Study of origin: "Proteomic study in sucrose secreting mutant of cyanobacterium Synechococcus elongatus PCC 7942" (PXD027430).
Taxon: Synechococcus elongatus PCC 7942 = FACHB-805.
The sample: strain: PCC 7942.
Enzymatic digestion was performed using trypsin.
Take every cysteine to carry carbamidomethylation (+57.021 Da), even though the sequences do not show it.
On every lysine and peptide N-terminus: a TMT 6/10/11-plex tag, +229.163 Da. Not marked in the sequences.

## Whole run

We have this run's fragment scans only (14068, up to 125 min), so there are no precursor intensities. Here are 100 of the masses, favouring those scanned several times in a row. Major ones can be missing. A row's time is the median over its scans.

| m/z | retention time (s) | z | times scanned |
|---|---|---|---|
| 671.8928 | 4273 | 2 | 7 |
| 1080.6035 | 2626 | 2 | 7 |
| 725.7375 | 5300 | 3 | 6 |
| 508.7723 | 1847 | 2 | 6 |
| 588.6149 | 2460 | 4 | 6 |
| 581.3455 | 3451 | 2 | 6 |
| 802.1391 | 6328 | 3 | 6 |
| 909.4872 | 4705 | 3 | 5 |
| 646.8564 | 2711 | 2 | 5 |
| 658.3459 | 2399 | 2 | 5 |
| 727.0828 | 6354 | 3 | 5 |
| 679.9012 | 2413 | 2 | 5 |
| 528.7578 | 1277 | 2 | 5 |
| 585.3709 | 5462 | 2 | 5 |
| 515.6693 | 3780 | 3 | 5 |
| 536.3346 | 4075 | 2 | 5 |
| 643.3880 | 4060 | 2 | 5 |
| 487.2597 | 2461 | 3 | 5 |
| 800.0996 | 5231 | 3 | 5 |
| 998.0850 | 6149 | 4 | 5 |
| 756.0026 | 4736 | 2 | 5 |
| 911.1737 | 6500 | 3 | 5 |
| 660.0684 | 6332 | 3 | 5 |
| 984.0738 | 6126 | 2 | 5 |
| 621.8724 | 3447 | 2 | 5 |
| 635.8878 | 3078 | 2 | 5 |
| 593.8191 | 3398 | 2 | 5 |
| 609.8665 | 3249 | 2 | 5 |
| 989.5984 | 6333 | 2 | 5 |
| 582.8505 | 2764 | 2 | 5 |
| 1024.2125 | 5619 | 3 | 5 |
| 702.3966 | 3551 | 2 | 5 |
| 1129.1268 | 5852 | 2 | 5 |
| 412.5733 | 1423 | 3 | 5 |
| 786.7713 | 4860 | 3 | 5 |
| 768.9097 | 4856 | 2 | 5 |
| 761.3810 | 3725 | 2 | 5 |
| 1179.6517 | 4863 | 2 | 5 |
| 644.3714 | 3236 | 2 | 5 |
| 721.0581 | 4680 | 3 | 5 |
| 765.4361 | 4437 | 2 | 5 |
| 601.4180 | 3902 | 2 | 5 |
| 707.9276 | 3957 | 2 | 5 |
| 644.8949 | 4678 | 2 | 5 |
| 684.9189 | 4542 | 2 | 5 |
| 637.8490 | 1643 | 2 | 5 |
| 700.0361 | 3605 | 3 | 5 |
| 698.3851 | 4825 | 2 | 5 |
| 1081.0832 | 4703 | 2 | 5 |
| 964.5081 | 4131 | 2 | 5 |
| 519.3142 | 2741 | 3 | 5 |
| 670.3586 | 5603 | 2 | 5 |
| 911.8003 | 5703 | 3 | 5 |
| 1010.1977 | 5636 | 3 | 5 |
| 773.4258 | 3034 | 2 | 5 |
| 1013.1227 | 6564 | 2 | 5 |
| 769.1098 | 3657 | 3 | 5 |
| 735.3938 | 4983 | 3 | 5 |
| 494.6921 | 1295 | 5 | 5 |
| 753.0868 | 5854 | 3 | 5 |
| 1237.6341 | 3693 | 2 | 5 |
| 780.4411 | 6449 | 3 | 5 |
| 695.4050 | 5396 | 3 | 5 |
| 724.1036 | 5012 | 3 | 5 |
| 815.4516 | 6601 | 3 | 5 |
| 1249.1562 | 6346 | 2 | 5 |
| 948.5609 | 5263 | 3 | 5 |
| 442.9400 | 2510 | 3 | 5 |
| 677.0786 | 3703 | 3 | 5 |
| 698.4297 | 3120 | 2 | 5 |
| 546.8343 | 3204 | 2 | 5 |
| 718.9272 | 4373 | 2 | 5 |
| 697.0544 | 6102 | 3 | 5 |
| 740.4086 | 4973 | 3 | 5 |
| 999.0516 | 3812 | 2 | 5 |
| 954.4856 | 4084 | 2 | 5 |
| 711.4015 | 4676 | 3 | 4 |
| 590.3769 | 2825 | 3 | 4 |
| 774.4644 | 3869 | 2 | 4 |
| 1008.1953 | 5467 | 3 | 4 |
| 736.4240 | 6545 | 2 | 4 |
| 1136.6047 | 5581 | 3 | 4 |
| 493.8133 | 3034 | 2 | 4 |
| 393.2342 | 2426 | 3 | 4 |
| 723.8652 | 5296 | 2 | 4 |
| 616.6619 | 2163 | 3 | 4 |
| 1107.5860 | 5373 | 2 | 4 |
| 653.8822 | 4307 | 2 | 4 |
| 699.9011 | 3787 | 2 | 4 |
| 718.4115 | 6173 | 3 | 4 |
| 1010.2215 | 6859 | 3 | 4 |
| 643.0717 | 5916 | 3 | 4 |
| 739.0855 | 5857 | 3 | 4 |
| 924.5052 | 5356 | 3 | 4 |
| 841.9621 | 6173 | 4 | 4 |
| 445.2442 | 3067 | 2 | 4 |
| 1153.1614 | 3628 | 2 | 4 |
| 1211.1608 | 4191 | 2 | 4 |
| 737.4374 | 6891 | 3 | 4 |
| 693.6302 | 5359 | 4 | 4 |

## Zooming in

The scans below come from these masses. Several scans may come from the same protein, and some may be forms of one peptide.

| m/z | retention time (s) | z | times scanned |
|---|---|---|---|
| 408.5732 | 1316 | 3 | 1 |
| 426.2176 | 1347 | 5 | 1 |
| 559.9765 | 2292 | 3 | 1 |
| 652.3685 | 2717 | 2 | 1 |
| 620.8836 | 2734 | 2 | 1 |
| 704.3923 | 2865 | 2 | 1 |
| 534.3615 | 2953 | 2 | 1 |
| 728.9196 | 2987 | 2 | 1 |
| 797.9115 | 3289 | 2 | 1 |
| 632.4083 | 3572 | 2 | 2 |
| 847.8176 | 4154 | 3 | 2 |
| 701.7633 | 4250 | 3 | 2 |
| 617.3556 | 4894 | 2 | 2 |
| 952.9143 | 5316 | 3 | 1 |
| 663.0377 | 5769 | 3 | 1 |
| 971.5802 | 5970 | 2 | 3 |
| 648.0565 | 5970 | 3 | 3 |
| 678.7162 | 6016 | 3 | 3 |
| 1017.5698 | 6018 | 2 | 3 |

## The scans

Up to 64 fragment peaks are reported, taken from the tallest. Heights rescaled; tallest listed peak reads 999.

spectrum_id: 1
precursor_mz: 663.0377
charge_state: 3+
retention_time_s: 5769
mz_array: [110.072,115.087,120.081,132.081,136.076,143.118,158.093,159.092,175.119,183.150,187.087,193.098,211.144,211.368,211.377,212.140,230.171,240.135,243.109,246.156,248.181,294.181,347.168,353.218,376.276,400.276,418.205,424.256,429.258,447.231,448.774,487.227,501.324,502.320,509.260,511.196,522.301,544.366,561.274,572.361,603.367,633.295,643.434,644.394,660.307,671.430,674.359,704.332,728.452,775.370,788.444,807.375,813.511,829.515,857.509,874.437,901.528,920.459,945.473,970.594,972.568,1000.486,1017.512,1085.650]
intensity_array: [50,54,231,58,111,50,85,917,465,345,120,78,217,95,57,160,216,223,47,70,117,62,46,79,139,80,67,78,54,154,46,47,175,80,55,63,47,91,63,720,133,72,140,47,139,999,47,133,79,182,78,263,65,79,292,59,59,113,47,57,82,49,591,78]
Marked peaks:
  120.081 F immonium
  158.093 y1-NH3+
  159.092 W immonium
  175.119 y1+
  183.150 LP-CO internal
  211.144 LP internal
  230.171 intact tag
  243.109 NQ internal
  347.168 y3+
  400.276 b2+
  418.205 y4+
  501.324 b3+
  509.260 y9++
  544.366 a4+
  572.361 b4+
  643.434 a5+
  660.307 y6+
  671.430 b5+
  807.375 y7+
  829.515 a6+
  857.509 b6+
  920.459 y8+
  970.594 b7+
  1000.486 y9-NH3+
  1017.512 y9+
Candidate: GLTAVWLPLFNQAGDR 99%
Protein: DEAD/DEAH box helicase-like (Synpcc7942_0874, Q31PW5)

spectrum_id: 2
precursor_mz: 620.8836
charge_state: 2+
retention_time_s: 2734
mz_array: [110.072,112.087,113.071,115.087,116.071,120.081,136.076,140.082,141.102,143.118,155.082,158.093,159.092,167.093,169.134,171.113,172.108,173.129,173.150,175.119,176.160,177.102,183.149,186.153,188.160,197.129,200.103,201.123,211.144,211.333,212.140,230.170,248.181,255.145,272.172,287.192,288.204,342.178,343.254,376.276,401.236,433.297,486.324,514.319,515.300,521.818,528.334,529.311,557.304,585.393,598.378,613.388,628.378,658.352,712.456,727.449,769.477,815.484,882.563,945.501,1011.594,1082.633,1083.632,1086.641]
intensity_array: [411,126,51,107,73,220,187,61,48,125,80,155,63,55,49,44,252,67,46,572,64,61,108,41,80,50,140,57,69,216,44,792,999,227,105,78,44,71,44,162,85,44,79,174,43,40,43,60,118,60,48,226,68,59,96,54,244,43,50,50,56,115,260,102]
Marked peaks:
  112.087 R-NH3 immonium
  158.093 y1-NH3+
  175.119 y1+
  230.170 intact tag
  255.145 y2-NH3+
  272.172 y2+
  287.192 b1+
  342.178 y3-NH3+
  401.236 b2+
  486.324 a3+
  514.319 b3+
  529.311 y5+
  585.393 a4+
  613.388 b4+
  628.378 y6+
  712.456 b5+
  727.449 y7+
  769.477 b6+
  882.563 b7+
Candidate: GNLVVGISPR 99%
Protein: Methyltransferase domain-containing protein (Synpcc7942_1888, Q31M01)

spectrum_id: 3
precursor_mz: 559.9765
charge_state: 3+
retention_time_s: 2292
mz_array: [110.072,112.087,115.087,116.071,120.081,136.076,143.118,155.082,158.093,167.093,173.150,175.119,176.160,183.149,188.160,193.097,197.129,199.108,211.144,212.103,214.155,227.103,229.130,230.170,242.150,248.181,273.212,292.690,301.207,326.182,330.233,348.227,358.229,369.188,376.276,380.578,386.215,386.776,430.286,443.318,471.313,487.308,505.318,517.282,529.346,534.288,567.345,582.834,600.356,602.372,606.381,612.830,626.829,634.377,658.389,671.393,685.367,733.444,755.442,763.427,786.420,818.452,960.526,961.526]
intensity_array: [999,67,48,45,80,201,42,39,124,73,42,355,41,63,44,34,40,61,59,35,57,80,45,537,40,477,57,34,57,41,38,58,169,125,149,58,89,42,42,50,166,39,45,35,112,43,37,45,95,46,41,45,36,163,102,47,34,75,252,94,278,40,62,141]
Marked peaks:
  110.072 H immonium
  112.087 R-NH3 immonium
  158.093 y1-NH3+
  175.119 y1+
  199.108 PE-CO internal
  214.155 LQ-CO internal
  227.103 PE internal
  230.170 intact tag
  242.150 LQ internal
  330.233 a1+
  358.229 b1+
  443.318 a2+
  471.313 b2+
  529.346 y4+
  600.356 b3+
  658.389 y5+
  671.393 b4+
  755.442 y6+
  786.420 b5+
Candidate: QIEADHPELQLR 99%
Protein: Peptide chain release factor 3 (prfC, Q31KM4)
Probably co-isolated: AGLYVPGGR (2+, m/z 559.83): y4+ 386.215, b4+ 634.377, b5+ 733.444, y8+ 818.452

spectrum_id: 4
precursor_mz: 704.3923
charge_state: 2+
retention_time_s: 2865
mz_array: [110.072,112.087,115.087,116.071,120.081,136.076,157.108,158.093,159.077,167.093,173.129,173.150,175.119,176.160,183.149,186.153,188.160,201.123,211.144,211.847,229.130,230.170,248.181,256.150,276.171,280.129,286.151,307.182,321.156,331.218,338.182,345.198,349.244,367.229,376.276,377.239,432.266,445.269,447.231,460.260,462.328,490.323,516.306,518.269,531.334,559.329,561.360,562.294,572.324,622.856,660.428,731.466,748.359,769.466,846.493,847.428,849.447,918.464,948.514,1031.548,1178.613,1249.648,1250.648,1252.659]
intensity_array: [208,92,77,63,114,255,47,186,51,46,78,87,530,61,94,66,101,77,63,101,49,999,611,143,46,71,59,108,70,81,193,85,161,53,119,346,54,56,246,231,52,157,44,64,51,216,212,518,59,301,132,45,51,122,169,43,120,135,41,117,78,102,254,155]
Marked peaks:
  112.087 R-NH3 immonium
  120.081 F immonium
  157.108 y1-H2O+
  158.093 y1-NH3+
  175.119 y1+
  229.130 y2-NH3+
  230.170 intact tag
  286.151 y3-NH3+
  349.244 a1+
  377.239 b1+
  462.328 a2+
  490.323 b2+
  561.360 b3+
  562.294 y6+
  660.428 b4+
  731.466 b5+
  748.359 y8+
  846.493 b6+
  847.428 y9+
  918.464 y10+
  1031.548 y11+
Candidate: FIAVADTGTGAR 99%
Protein: acid phosphatase (Synpcc7942_0787, Q31Q50)

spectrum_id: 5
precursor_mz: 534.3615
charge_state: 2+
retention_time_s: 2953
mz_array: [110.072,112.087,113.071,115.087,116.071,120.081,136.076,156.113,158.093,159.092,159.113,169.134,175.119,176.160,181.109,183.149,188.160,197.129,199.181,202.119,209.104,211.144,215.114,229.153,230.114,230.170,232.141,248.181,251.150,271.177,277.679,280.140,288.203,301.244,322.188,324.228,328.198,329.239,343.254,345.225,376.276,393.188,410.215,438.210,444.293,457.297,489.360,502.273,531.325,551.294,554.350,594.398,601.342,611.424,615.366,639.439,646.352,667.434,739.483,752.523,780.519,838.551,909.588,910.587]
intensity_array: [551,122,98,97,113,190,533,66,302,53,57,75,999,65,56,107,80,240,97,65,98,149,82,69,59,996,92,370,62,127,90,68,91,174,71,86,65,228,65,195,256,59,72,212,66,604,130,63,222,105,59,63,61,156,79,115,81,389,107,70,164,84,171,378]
Marked peaks:
  112.087 R-NH3 immonium
  158.093 y1-NH3+
  175.119 y1+
  230.170 intact tag
  271.177 y2-NH3+
  288.203 y2+
  301.244 a1+
  324.228 PLI internal
  329.239 b1+
  457.297 b2+
  554.350 b3+
  594.398 y5-NH3+
  611.424 y5+
  639.439 a4+
  667.434 b4+
  739.483 y6+
  752.523 a5+
  780.519 b5+
Candidate: VQPLILR 99%
Protein: DEAD/DEAH box helicase-like (Synpcc7942_0874, Q31PW5)

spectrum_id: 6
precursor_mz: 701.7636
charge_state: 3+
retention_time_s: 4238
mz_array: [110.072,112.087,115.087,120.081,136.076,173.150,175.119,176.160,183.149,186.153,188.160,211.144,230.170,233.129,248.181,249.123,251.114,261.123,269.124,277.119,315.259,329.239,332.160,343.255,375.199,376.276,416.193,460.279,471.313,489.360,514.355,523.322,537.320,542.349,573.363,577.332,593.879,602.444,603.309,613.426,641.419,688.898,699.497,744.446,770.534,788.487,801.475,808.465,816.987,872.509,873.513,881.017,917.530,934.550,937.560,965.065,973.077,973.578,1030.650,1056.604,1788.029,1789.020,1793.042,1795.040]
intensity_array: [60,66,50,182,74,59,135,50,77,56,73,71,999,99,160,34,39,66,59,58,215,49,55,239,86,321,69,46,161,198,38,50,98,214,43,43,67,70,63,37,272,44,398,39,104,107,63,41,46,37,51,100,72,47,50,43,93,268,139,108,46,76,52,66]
Marked peaks:
  112.087 R-NH3 immonium
  120.081 F immonium
  136.076 Y immonium
  183.149 PL-CO internal
  211.144 PL internal
  230.170 intact tag
  233.129 PY-CO internal
  249.123 FE-CO internal
  261.123 PY internal
  277.119 FE internal
  315.259 a1+
  332.160 PYA internal
  343.255 b1+
  376.276 y1+
  471.313 b2+
  489.360 y2+
  514.355 a3+
  537.320 b7++
  542.349 b3+
  577.332 b8-NH3++
  593.879 y8++
  602.444 y3+
  613.426 a4+
  641.419 b4+
  699.497 y4+
  770.534 y5+
  788.487 b5+
  816.987 y12++
  872.509 y13-NH3++
  881.017 y13++
  917.530 b6+
  1030.650 y7+
  1056.604 b7-NH3+
Candidate: IQAVFERPYAPLLK 99%
Protein: acid phosphatase (Synpcc7942_0787, Q31Q50)
Probably co-isolated: VMIIDLDAER (2+, m/z 702.39): y1+ 175.119, y3+ 375.199, b2+ 460.279, b3+ 573.363, y5+ 603.309, b5+ 801.475

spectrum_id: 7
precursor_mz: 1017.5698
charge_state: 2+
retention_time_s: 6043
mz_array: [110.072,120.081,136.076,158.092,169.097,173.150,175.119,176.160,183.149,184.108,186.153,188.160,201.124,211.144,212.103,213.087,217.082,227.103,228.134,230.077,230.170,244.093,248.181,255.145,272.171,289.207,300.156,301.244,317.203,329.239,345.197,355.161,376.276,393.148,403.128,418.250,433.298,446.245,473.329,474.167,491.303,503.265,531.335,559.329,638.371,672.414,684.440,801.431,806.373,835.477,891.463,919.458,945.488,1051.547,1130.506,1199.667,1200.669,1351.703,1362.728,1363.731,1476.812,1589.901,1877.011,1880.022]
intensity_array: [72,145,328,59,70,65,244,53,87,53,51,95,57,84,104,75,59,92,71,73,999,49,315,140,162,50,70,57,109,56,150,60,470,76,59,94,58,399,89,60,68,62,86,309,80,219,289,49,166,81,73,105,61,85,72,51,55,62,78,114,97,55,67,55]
Marked peaks:
  136.076 Y immonium
  158.092 y1-NH3+
  175.119 y1+
  230.170 intact tag
  255.145 y2-NH3+
  272.171 y2+
  289.207 a1+
  300.156 IAD internal
  317.203 b1+
  418.250 a2+
  446.245 b2+
  531.335 a3+
  559.329 b3+
  672.414 b4+
  684.440 y6+
  835.477 b5+
  1051.547 b7+
  1199.667 y11+
  1200.669 y11+ iso1
  1362.728 y12+
  1363.731 y12+ iso1
Candidate: SEIIYSEIADLVSIPR 99%
Protein: YdbS-like PH domain-containing protein (Synpcc7942_1616, Q31MS3)

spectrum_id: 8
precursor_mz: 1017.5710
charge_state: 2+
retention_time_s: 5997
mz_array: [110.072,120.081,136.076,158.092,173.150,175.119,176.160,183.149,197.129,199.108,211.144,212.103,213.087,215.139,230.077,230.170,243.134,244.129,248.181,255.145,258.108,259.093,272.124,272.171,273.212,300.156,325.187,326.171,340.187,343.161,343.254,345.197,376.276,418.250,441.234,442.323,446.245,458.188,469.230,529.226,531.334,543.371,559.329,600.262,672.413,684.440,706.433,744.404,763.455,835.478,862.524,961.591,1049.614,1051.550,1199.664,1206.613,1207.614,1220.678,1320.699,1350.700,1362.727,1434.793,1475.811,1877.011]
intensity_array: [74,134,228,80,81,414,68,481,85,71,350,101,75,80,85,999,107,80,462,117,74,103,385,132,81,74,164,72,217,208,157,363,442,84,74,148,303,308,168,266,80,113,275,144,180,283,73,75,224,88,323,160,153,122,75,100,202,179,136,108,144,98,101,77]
The same precursor as scan 7. The peaks in common include scan 7's b4+, b5+, b7+, y1+, y2+, y6+, y11+ and y12+.
Marked peaks:
  136.076 Y immonium
  158.092 y1-NH3+
  175.119 y1+
  230.170 intact tag
  255.145 y2-NH3+
  272.171 y2+
  300.156 IAD internal
  418.250 a2+
  446.245 b2+
  531.334 a3+
  559.329 b3+
  672.413 b4+
  684.440 y6+
  835.478 b5+
  1051.550 b7+
  1199.664 y11+
  1350.700 b10+
  1362.727 y12+
  1475.811 y13+
Candidate: SEIIYSEIADLVSIPR 99%
Protein: YdbS-like PH domain-containing protein (Synpcc7942_1616, Q31MS3)

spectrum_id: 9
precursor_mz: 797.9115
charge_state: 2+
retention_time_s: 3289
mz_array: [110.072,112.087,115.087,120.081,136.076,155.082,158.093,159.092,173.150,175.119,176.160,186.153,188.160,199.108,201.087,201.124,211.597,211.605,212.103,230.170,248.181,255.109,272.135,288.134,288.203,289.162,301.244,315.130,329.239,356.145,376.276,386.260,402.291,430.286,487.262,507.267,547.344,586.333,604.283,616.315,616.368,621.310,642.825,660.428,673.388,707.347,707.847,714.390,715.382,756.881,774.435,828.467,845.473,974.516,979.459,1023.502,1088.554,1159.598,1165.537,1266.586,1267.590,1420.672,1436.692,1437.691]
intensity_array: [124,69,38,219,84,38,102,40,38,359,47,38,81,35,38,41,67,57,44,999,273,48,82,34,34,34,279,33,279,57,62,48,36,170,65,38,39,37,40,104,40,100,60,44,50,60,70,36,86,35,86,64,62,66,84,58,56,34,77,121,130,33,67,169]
Marked peaks:
  112.087 R-NH3 immonium
  120.081 F immonium
  158.093 y1-NH3+
  159.092 W immonium
  175.119 y1+
  201.087 AE internal
  230.170 intact tag
  272.135 y2-NH3+
  288.134 TW internal
  289.162 y2+
  301.244 a1+
  315.130 AEN internal
  329.239 b1+
  402.291 a2+
  430.286 b2+
  507.267 y4+
  604.283 y5-NH3+
  616.368 b3+
  621.310 y5+
  673.388 b4+
  774.435 b5+
  845.473 b6+
  974.516 b7+
  979.459 y9+
  1088.554 b8+
  1159.598 b9+
  1165.537 y10+
  1266.586 y11+
  1267.590 y11+ iso1
Candidate: VTWGTAENAFNR 99%
Protein: DUF1517 domain-containing protein (Synpcc7942_1059, Q31PD0)

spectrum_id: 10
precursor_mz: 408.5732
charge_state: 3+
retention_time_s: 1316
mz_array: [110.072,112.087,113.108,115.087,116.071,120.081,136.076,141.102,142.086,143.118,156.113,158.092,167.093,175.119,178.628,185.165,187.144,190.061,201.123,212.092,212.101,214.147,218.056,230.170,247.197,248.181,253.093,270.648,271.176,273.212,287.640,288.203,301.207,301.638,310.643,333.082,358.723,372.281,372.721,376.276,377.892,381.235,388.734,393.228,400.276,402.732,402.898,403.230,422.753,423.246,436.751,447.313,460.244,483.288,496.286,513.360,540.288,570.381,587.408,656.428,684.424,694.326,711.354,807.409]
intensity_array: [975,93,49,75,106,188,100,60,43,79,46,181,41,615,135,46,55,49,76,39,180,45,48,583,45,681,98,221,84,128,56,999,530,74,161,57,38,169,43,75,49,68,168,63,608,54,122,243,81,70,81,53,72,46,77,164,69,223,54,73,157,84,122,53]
Marked peaks:
  110.072 H immonium
  112.087 R-NH3 immonium
  158.092 y1-NH3+
  175.119 y1+
  230.170 intact tag
  253.093 HD internal
  270.648 y4++
  271.176 y2-NH3+
  273.212 a1+
  288.203 y2+
  301.207 b1+
  372.281 a2+
  400.276 b2+
  402.732 b6-NH3++
  402.898 p-NH3+++
  403.230 y3+
  460.244 b7-NH3++
  513.360 b3+
  540.288 y4+
  570.381 b4+
  656.428 a5+
  684.424 b5+
  694.326 y6-NH3+
  711.354 y6+
  807.409 y7-NH3+
Candidate: AVLGNHDIR 99%
Protein: acid phosphatase (Synpcc7942_0787, Q31Q50)

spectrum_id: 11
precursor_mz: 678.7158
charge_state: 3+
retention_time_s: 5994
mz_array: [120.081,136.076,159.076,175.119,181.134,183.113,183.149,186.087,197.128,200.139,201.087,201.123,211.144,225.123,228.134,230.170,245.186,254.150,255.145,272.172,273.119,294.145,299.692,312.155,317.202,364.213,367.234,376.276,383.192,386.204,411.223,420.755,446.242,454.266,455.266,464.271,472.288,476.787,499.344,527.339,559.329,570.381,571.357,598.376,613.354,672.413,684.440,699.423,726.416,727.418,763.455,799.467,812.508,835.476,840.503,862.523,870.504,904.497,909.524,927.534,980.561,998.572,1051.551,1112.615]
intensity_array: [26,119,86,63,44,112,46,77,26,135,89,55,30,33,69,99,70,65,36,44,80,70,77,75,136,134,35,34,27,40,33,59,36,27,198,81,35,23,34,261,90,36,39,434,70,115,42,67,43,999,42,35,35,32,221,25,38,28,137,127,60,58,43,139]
The same neutral mass as scan 7, in a different charge state. The peaks in common include that scan's b2+, b3+, b4+, b5+, b7+, y1+, y2+ and y6+.
Marked peaks:
  136.076 Y immonium
  175.119 y1+
  228.134 y4-NH3++
  230.170 intact tag
  255.145 y2-NH3+
  272.172 y2+
  317.202 b1+
  446.242 b2+
  455.266 y4-NH3+
  472.288 y4+
  559.329 b3+
  571.357 y5+
  672.413 b4+
  684.440 y6+
  799.467 y7+
  835.476 b5+
  870.504 y8+
  904.497 b6-H2O+
  1051.551 b7+
Candidate: SEIIYSEIADLVSIPR 99%
Protein: YdbS-like PH domain-containing protein (Synpcc7942_1616, Q31MS3)
Probably co-isolated: SPLAELSANLL (2+, m/z 678.90): y2+ 245.186, b3+ 527.339, b4+ 598.376, b5+ 727.418, b6+ 840.503, b7+ 927.534, b8+ 998.572, b9+ 1112.615

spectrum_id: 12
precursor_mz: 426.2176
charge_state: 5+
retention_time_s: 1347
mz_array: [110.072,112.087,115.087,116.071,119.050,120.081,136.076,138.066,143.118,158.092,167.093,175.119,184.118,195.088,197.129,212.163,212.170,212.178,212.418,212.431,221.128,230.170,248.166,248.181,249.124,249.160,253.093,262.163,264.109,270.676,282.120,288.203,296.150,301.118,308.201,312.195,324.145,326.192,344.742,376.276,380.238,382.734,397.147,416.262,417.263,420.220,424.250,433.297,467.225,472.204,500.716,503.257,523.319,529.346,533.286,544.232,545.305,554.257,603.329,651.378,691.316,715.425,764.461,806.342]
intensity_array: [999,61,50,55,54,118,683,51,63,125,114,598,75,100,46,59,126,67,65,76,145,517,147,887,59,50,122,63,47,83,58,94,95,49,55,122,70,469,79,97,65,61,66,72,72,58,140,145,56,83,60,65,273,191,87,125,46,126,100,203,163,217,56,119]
Marked peaks:
  110.072 H immonium
  112.087 R-NH3 immonium
  136.076 Y immonium
  158.092 y1-NH3+
  167.093 GH-CO internal
  175.119 y1+
  184.118 b1++
  195.088 GH internal
  230.170 intact tag
  253.093 HD internal
  262.163 b3++
  264.109 SGH-H2O internal
  282.120 SGH internal
  326.192 b4++
  382.734 b5++
  397.147 SGHD internal
  424.250 b2+
  467.225 y3+
  472.204 y7++
  500.716 y8++
  523.319 b3+
  544.232 y9++
  554.257 y4+
  651.378 b4+
  691.316 y5+
  764.461 b5+
  806.342 y6+
Candidate: HGVQLYISGHDHSYER 99%
Protein: acid phosphatase (Synpcc7942_0787, Q31Q50)

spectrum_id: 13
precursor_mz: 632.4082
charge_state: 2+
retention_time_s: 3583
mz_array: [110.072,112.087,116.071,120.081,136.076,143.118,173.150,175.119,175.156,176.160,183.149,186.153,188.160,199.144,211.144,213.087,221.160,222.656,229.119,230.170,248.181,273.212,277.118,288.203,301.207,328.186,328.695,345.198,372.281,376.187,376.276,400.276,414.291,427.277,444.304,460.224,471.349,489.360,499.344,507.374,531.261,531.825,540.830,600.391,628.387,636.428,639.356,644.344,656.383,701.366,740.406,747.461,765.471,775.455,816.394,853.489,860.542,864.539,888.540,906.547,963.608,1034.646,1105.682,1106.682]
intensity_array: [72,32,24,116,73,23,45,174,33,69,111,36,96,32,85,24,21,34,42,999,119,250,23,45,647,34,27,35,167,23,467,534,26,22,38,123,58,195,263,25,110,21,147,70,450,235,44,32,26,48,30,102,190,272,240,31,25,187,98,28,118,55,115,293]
Marked peaks:
  120.081 F immonium
  199.144 VV internal
  229.119 VE internal
  230.170 intact tag
  273.212 a1+
  277.118 EF internal
  301.207 b1+
  328.186 VVE internal
  372.281 a2+
  376.187 VEF internal
  376.276 y1+
  400.276 b2+
  471.349 a3+
  489.360 y2+
  499.344 b3+
  600.391 a4+
  628.387 b4+
  636.428 y3+
  747.461 y4-H2O+
  765.471 y4+
  775.455 b5+
  860.542 a6+
  864.539 y5+
  888.540 b6+
  963.608 y6+
Candidate: AVVEFIK 99%
Protein: YdbS-like PH domain-containing protein (Synpcc7942_1616, Q31MS3)
Probably co-isolated: DDALGDPLLTPDRLR (3+, m/z 632.69): y1+ 175.119, y2+ 288.203, y3+ 444.304, b2+ 460.224, b3+ 531.261, b4+ 644.344, y5+ 656.383, b5+ 701.366, b6+ 816.394

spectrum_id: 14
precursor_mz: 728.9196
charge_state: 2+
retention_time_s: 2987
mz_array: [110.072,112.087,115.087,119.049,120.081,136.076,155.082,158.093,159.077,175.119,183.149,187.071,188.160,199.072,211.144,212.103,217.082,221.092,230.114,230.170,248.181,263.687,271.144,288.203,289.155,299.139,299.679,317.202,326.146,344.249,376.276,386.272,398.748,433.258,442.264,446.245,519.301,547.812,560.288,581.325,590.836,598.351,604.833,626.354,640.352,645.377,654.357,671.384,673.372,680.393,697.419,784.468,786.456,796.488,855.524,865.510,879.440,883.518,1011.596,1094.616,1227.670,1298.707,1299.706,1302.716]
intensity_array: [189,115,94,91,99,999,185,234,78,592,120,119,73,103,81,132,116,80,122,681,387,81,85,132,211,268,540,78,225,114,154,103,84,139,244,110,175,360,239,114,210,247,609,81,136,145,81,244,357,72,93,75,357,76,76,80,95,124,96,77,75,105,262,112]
Marked peaks:
  112.087 R-NH3 immonium
  158.093 y1-NH3+
  175.119 y1+
  230.170 intact tag
  317.202 b1+
  446.245 b2+
  560.288 b3+
  645.377 a4+
  654.357 y6-NH3+
  671.384 y6+
  673.372 b4+
  784.468 y7+
  786.456 b5+
  1011.596 y9+
Candidate: SENLLPITQGR 99%
Protein: Methyltransferase domain-containing protein (Synpcc7942_1888, Q31M01)

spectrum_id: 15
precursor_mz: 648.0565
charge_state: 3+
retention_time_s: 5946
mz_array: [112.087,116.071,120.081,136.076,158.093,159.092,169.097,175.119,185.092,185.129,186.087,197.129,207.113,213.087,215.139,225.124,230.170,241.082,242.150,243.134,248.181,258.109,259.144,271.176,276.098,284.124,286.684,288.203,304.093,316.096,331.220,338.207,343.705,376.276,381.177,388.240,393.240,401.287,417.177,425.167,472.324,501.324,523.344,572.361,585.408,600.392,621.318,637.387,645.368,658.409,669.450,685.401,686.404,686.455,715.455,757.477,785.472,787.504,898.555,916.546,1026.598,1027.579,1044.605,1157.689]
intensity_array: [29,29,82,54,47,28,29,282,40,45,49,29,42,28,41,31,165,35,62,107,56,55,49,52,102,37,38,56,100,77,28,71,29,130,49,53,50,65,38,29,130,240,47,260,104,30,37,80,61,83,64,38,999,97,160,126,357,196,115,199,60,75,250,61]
Marked peaks:
  112.087 R-NH3 immonium
  158.093 y1-NH3+
  175.119 y1+
  185.129 LA internal
  186.087 AN internal
  197.129 TL-H2O internal
  215.139 TL internal
  230.170 intact tag
  242.150 LQ internal
  258.109 QE internal
  271.176 y2-NH3+
  288.203 y2+
  331.220 b1+
  388.240 b2+
  401.287 y3+
  472.324 y4+
  501.324 b3+
  572.361 b4+
  585.408 y5+
  658.409 a5+
  686.404 b5+
  686.455 y6+
  757.477 a6+
  785.472 b6+
  787.504 y7+
  898.555 b7+
  916.546 y8+
  1027.579 y9-NH3+
  1044.605 y9+
  1157.689 y10+
Candidate: TGLANVLQETTLALLR 99%
Protein: DUF1517 domain-containing protein (Synpcc7942_1059, Q31PD0)

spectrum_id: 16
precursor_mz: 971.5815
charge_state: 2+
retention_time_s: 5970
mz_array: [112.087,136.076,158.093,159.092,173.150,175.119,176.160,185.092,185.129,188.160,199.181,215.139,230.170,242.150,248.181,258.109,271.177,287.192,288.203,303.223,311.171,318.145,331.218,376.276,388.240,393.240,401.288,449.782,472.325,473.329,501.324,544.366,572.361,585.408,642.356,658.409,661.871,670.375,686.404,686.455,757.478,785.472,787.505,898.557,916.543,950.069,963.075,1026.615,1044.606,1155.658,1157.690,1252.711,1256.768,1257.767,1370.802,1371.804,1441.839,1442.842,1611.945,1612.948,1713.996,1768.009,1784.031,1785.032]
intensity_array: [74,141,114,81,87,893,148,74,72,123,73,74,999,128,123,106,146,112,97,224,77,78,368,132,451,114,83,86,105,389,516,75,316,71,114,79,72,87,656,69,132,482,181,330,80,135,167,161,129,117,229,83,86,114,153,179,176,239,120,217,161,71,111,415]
Same neutral mass as scan 15, in a different charge state and at about the same time. Shared peaks include that scan's y3+, y4+, y5+, y6+, y7+, y8+, y9+ and y10+.
Marked peaks:
  112.087 R-NH3 immonium
  158.093 y1-NH3+
  175.119 y1+
  185.129 LA internal
  215.139 TL internal
  230.170 intact tag
  242.150 LQ internal
  258.109 QE internal
  271.177 y2-NH3+
  288.203 y2+
  303.223 a1+
  331.218 b1+
  388.240 b2+
  401.288 y3+
  472.325 y4+
  473.329 a3+
  501.324 b3+
  544.366 a4+
  572.361 b4+
  585.408 y5+
  658.409 a5+
  686.404 b5+
  686.455 y6+
  757.478 a6+
  785.472 b6+
  787.505 y7+
  898.557 b7+
  916.543 y8+
  963.075 p-NH3++
  1026.615 b8+
  1044.606 y9+
  1155.658 b9+
  1157.690 y10+
  1256.768 y11+
  1257.767 y11+ iso1
  1370.802 y12+
  1371.804 y12+ iso1
  1441.839 y13+
  1442.842 y13+ iso1
  1611.945 y15+
  1612.948 y15+ iso1
Candidate: TGLANVLQETTLALLR 99%
Protein: DUF1517 domain-containing protein (Synpcc7942_1059, Q31PD0)

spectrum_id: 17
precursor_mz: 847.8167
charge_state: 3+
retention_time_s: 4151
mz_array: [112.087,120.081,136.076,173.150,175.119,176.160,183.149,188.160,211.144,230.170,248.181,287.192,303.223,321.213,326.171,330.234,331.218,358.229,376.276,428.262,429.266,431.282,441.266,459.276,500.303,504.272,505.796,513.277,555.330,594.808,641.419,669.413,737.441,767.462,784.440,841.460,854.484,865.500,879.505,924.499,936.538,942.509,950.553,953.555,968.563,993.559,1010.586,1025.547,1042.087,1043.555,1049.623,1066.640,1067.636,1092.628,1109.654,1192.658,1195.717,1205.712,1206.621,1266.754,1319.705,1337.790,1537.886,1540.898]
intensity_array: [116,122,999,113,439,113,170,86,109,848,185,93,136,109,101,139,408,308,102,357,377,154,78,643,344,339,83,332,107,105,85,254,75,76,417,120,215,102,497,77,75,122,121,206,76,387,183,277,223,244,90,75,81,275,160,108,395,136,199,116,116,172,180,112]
Marked peaks:
  112.087 R-NH3 immonium
  136.076 Y immonium
  175.119 y1+
  183.149 PI-CO internal
  211.144 PI internal
  230.170 intact tag
  303.223 a1+
  326.171 PID internal
  331.218 b1+
  428.262 y4+
  431.282 a2+
  441.266 b2-H2O+
  459.276 b2+
  505.796 y11++
  555.330 y12++
  641.419 a4+
  669.413 b4+
  737.441 y7-NH3+
  784.440 b5+
  841.460 b6+
  865.500 y9-NH3+
  879.505 y18++
  924.499 b7-H2O+
  936.538 y10-NH3+
  942.509 b7+
  993.559 y20++
  1010.586 y11+
  1025.547 b8-H2O+
  1042.087 y21++
  1043.555 b8+
  1092.628 y12-NH3+
  1109.654 y12+
  1205.712 y13-NH3+
  1206.621 b9+
  1319.705 b10+
Candidate: TQPIDGTTYLIVGAGAGLRPVGR 99%
Protein: acid phosphatase (Synpcc7942_0787, Q31Q50)
Probably co-isolated: QAAPGLVQGLSGLVR (2+, m/z 848.01): b2+ 429.266, b3+ 500.303, b6+ 767.462, y12+ 1195.717, y13+ 1266.754, y14+ 1337.790

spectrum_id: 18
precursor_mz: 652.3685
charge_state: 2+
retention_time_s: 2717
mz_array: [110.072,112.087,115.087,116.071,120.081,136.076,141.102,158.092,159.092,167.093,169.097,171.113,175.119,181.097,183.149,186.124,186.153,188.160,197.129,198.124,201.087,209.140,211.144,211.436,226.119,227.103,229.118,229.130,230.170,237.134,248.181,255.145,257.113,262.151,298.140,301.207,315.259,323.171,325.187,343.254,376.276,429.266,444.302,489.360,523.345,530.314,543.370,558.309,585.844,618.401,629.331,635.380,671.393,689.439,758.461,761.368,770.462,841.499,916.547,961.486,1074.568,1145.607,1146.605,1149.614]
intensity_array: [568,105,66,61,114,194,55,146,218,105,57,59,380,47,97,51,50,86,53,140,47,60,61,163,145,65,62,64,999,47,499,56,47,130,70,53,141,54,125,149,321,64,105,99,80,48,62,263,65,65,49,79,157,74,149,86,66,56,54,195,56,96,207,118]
Marked peaks:
  112.087 R-NH3 immonium
  158.092 y1-NH3+
  159.092 W immonium
  175.119 y1+
  230.170 intact tag
  315.259 a1+
  343.254 b1+
  444.302 b2+
  543.370 b3+
  758.461 b6+
  761.368 y7+
  961.486 y9+
Candidate: ITVTGGWQGR 99%
Protein: YdbS-like PH domain-containing protein (Synpcc7942_1616, Q31MS3)

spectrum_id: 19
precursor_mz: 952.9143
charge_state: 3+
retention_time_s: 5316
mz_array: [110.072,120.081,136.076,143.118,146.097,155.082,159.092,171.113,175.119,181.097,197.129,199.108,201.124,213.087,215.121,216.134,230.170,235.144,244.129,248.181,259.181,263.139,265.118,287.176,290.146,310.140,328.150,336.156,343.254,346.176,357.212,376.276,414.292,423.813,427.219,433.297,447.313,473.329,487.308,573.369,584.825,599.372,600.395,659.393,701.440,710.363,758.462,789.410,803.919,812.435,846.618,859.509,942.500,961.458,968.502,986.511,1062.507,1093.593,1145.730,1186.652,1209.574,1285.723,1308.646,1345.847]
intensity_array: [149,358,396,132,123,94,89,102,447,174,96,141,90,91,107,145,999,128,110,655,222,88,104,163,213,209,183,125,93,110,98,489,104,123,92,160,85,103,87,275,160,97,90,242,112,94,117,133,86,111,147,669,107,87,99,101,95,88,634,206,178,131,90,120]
Marked peaks:
  230.170 intact tag
  310.140 PTE-H2O internal
  328.150 PTE internal
  343.254 b1+
  376.276 y1+
  423.813 y3++
  427.219 PTEV internal
  487.308 b3+
  573.369 y6++
  600.395 b4+
  701.440 b5+
  758.462 b6+
  846.618 y3+
  859.509 b7+
  1145.730 y6+
  1186.652 b10+
  1285.723 b11+
  1345.847 y8+
Candidate: LGSLTGTPTEVLLSIPSDLKK 99%
Protein: DEAD/DEAH box helicase-like (Synpcc7942_0874, Q31PW5)

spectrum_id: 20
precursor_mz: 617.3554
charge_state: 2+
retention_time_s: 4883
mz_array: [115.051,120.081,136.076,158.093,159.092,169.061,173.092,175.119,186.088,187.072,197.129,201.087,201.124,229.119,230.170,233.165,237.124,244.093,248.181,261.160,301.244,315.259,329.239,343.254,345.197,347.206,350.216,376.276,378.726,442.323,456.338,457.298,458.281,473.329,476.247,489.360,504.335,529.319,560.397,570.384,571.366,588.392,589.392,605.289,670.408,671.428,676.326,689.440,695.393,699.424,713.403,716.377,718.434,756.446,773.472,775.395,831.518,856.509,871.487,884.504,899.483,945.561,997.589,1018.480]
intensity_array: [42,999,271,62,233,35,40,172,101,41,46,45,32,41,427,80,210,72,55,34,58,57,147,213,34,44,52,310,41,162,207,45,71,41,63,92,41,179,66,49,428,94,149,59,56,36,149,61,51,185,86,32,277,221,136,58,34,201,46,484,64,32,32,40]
Marked peaks:
  120.081 F immonium
  230.170 intact tag
  237.124 y2+
  315.259 a1+
  343.254 b1+
  456.338 b2+
  571.366 b3+
  671.428 a4+
  699.424 b4+
  756.446 b5+
  856.509 a6+
  884.504 b6+
  997.589 b7+
Candidate: LIDQGQIFA 99%
Protein: acid phosphatase (Synpcc7942_0787, Q31Q50)
Probably co-isolated: VLFEIGGEVAEETAR (3+, m/z 617.00): y1+ 175.119, y3+ 347.206, b2+ 442.323, y4+ 476.247, b3+ 589.392, y5+ 605.289, y6+ 676.326, b4+ 718.434, y7+ 775.395, b5+ 831.518, b7+ 945.561, y10+ 1018.480

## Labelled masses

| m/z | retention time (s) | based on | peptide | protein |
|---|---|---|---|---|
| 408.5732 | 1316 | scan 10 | AVLGNHDIR | acid phosphatase (Q31Q50) |
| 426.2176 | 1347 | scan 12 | HGVQLYISGHDHSYER | acid phosphatase (Q31Q50) |
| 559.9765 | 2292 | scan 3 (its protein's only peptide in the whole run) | QIEADHPELQLR | prfC (rests on one peptide) |
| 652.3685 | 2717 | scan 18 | ITVTGGWQGR | YdbS-like PH domain-containing protein (Q31MS3) |
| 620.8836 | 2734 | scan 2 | GNLVVGISPR | Methyltransferase domain-containing protein (Q31M01) |
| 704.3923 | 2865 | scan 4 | FIAVADTGTGAR | acid phosphatase (Q31Q50) |
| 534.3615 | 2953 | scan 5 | VQPLILR | DEAD/DEAH box helicase-like (Q31PW5) |
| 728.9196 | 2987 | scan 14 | SENLLPITQGR | Methyltransferase domain-containing protein (Q31M01) |
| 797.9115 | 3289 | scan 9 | VTWGTAENAFNR | DUF1517 domain-containing protein (Q31PD0) |
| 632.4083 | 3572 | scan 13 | AVVEFIK | YdbS-like PH domain-containing protein (Q31MS3) |
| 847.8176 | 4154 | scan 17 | TQPIDGTTYLIVGAGAGLRPVGR | acid phosphatase (Q31Q50) |
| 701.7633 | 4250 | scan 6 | IQAVFERPYAPLLK | acid phosphatase (Q31Q50) |
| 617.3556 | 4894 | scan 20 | LIDQGQIFA | acid phosphatase (Q31Q50) |
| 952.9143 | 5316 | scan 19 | LGSLTGTPTEVLLSIPSDLKK | DEAD/DEAH box helicase-like (Q31PW5) |
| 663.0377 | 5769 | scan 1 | GLTAVWLPLFNQAGDR | DEAD/DEAH box helicase-like (Q31PW5) |
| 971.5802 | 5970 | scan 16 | TGLANVLQETTLALLR | DUF1517 domain-containing protein (Q31PD0) |
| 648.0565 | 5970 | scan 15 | TGLANVLQETTLALLR | DUF1517 domain-containing protein (Q31PD0) |
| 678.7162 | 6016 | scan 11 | SEIIYSEIADLVSIPR | YdbS-like PH domain-containing protein (Q31MS3) |
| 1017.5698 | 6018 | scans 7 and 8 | SEIIYSEIADLVSIPR | YdbS-like PH domain-containing protein (Q31MS3) |

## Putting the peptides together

- Scans 1, 5 and 19: 3 peptides of DEAD/DEAH box helicase-like (Synpcc7942_0874, Q31PW5). These scans cover residues 52-72, 156-171 and 744-750 of its 1019 residues.
- Scans 2 and 14: 2 peptides of Methyltransferase domain-containing protein (Synpcc7942_1888, Q31M01). These scans cover residues 267-277 and 336-345 of its 346 residues.
- Scans 4, 6, 10, 12, 17 and 20: 6 peptides of acid phosphatase (Synpcc7942_0787, Q31Q50). These scans cover residues 46-57, 94-107, 114-122, 212-250 and 284-292 of its 292 residues.
- Scans 7, 8, 11, 13 and 18: 3 peptides of YdbS-like PH domain-containing protein (Synpcc7942_1616, Q31MS3). These scans cover residues 53-62, 65-80 and 108-114 of its 128 residues.
- Scans 9, 15 and 16: 2 peptides of DUF1517 domain-containing protein (Synpcc7942_1059, Q31PD0). These scans cover residues 158-173 and 188-199 of its 310 residues.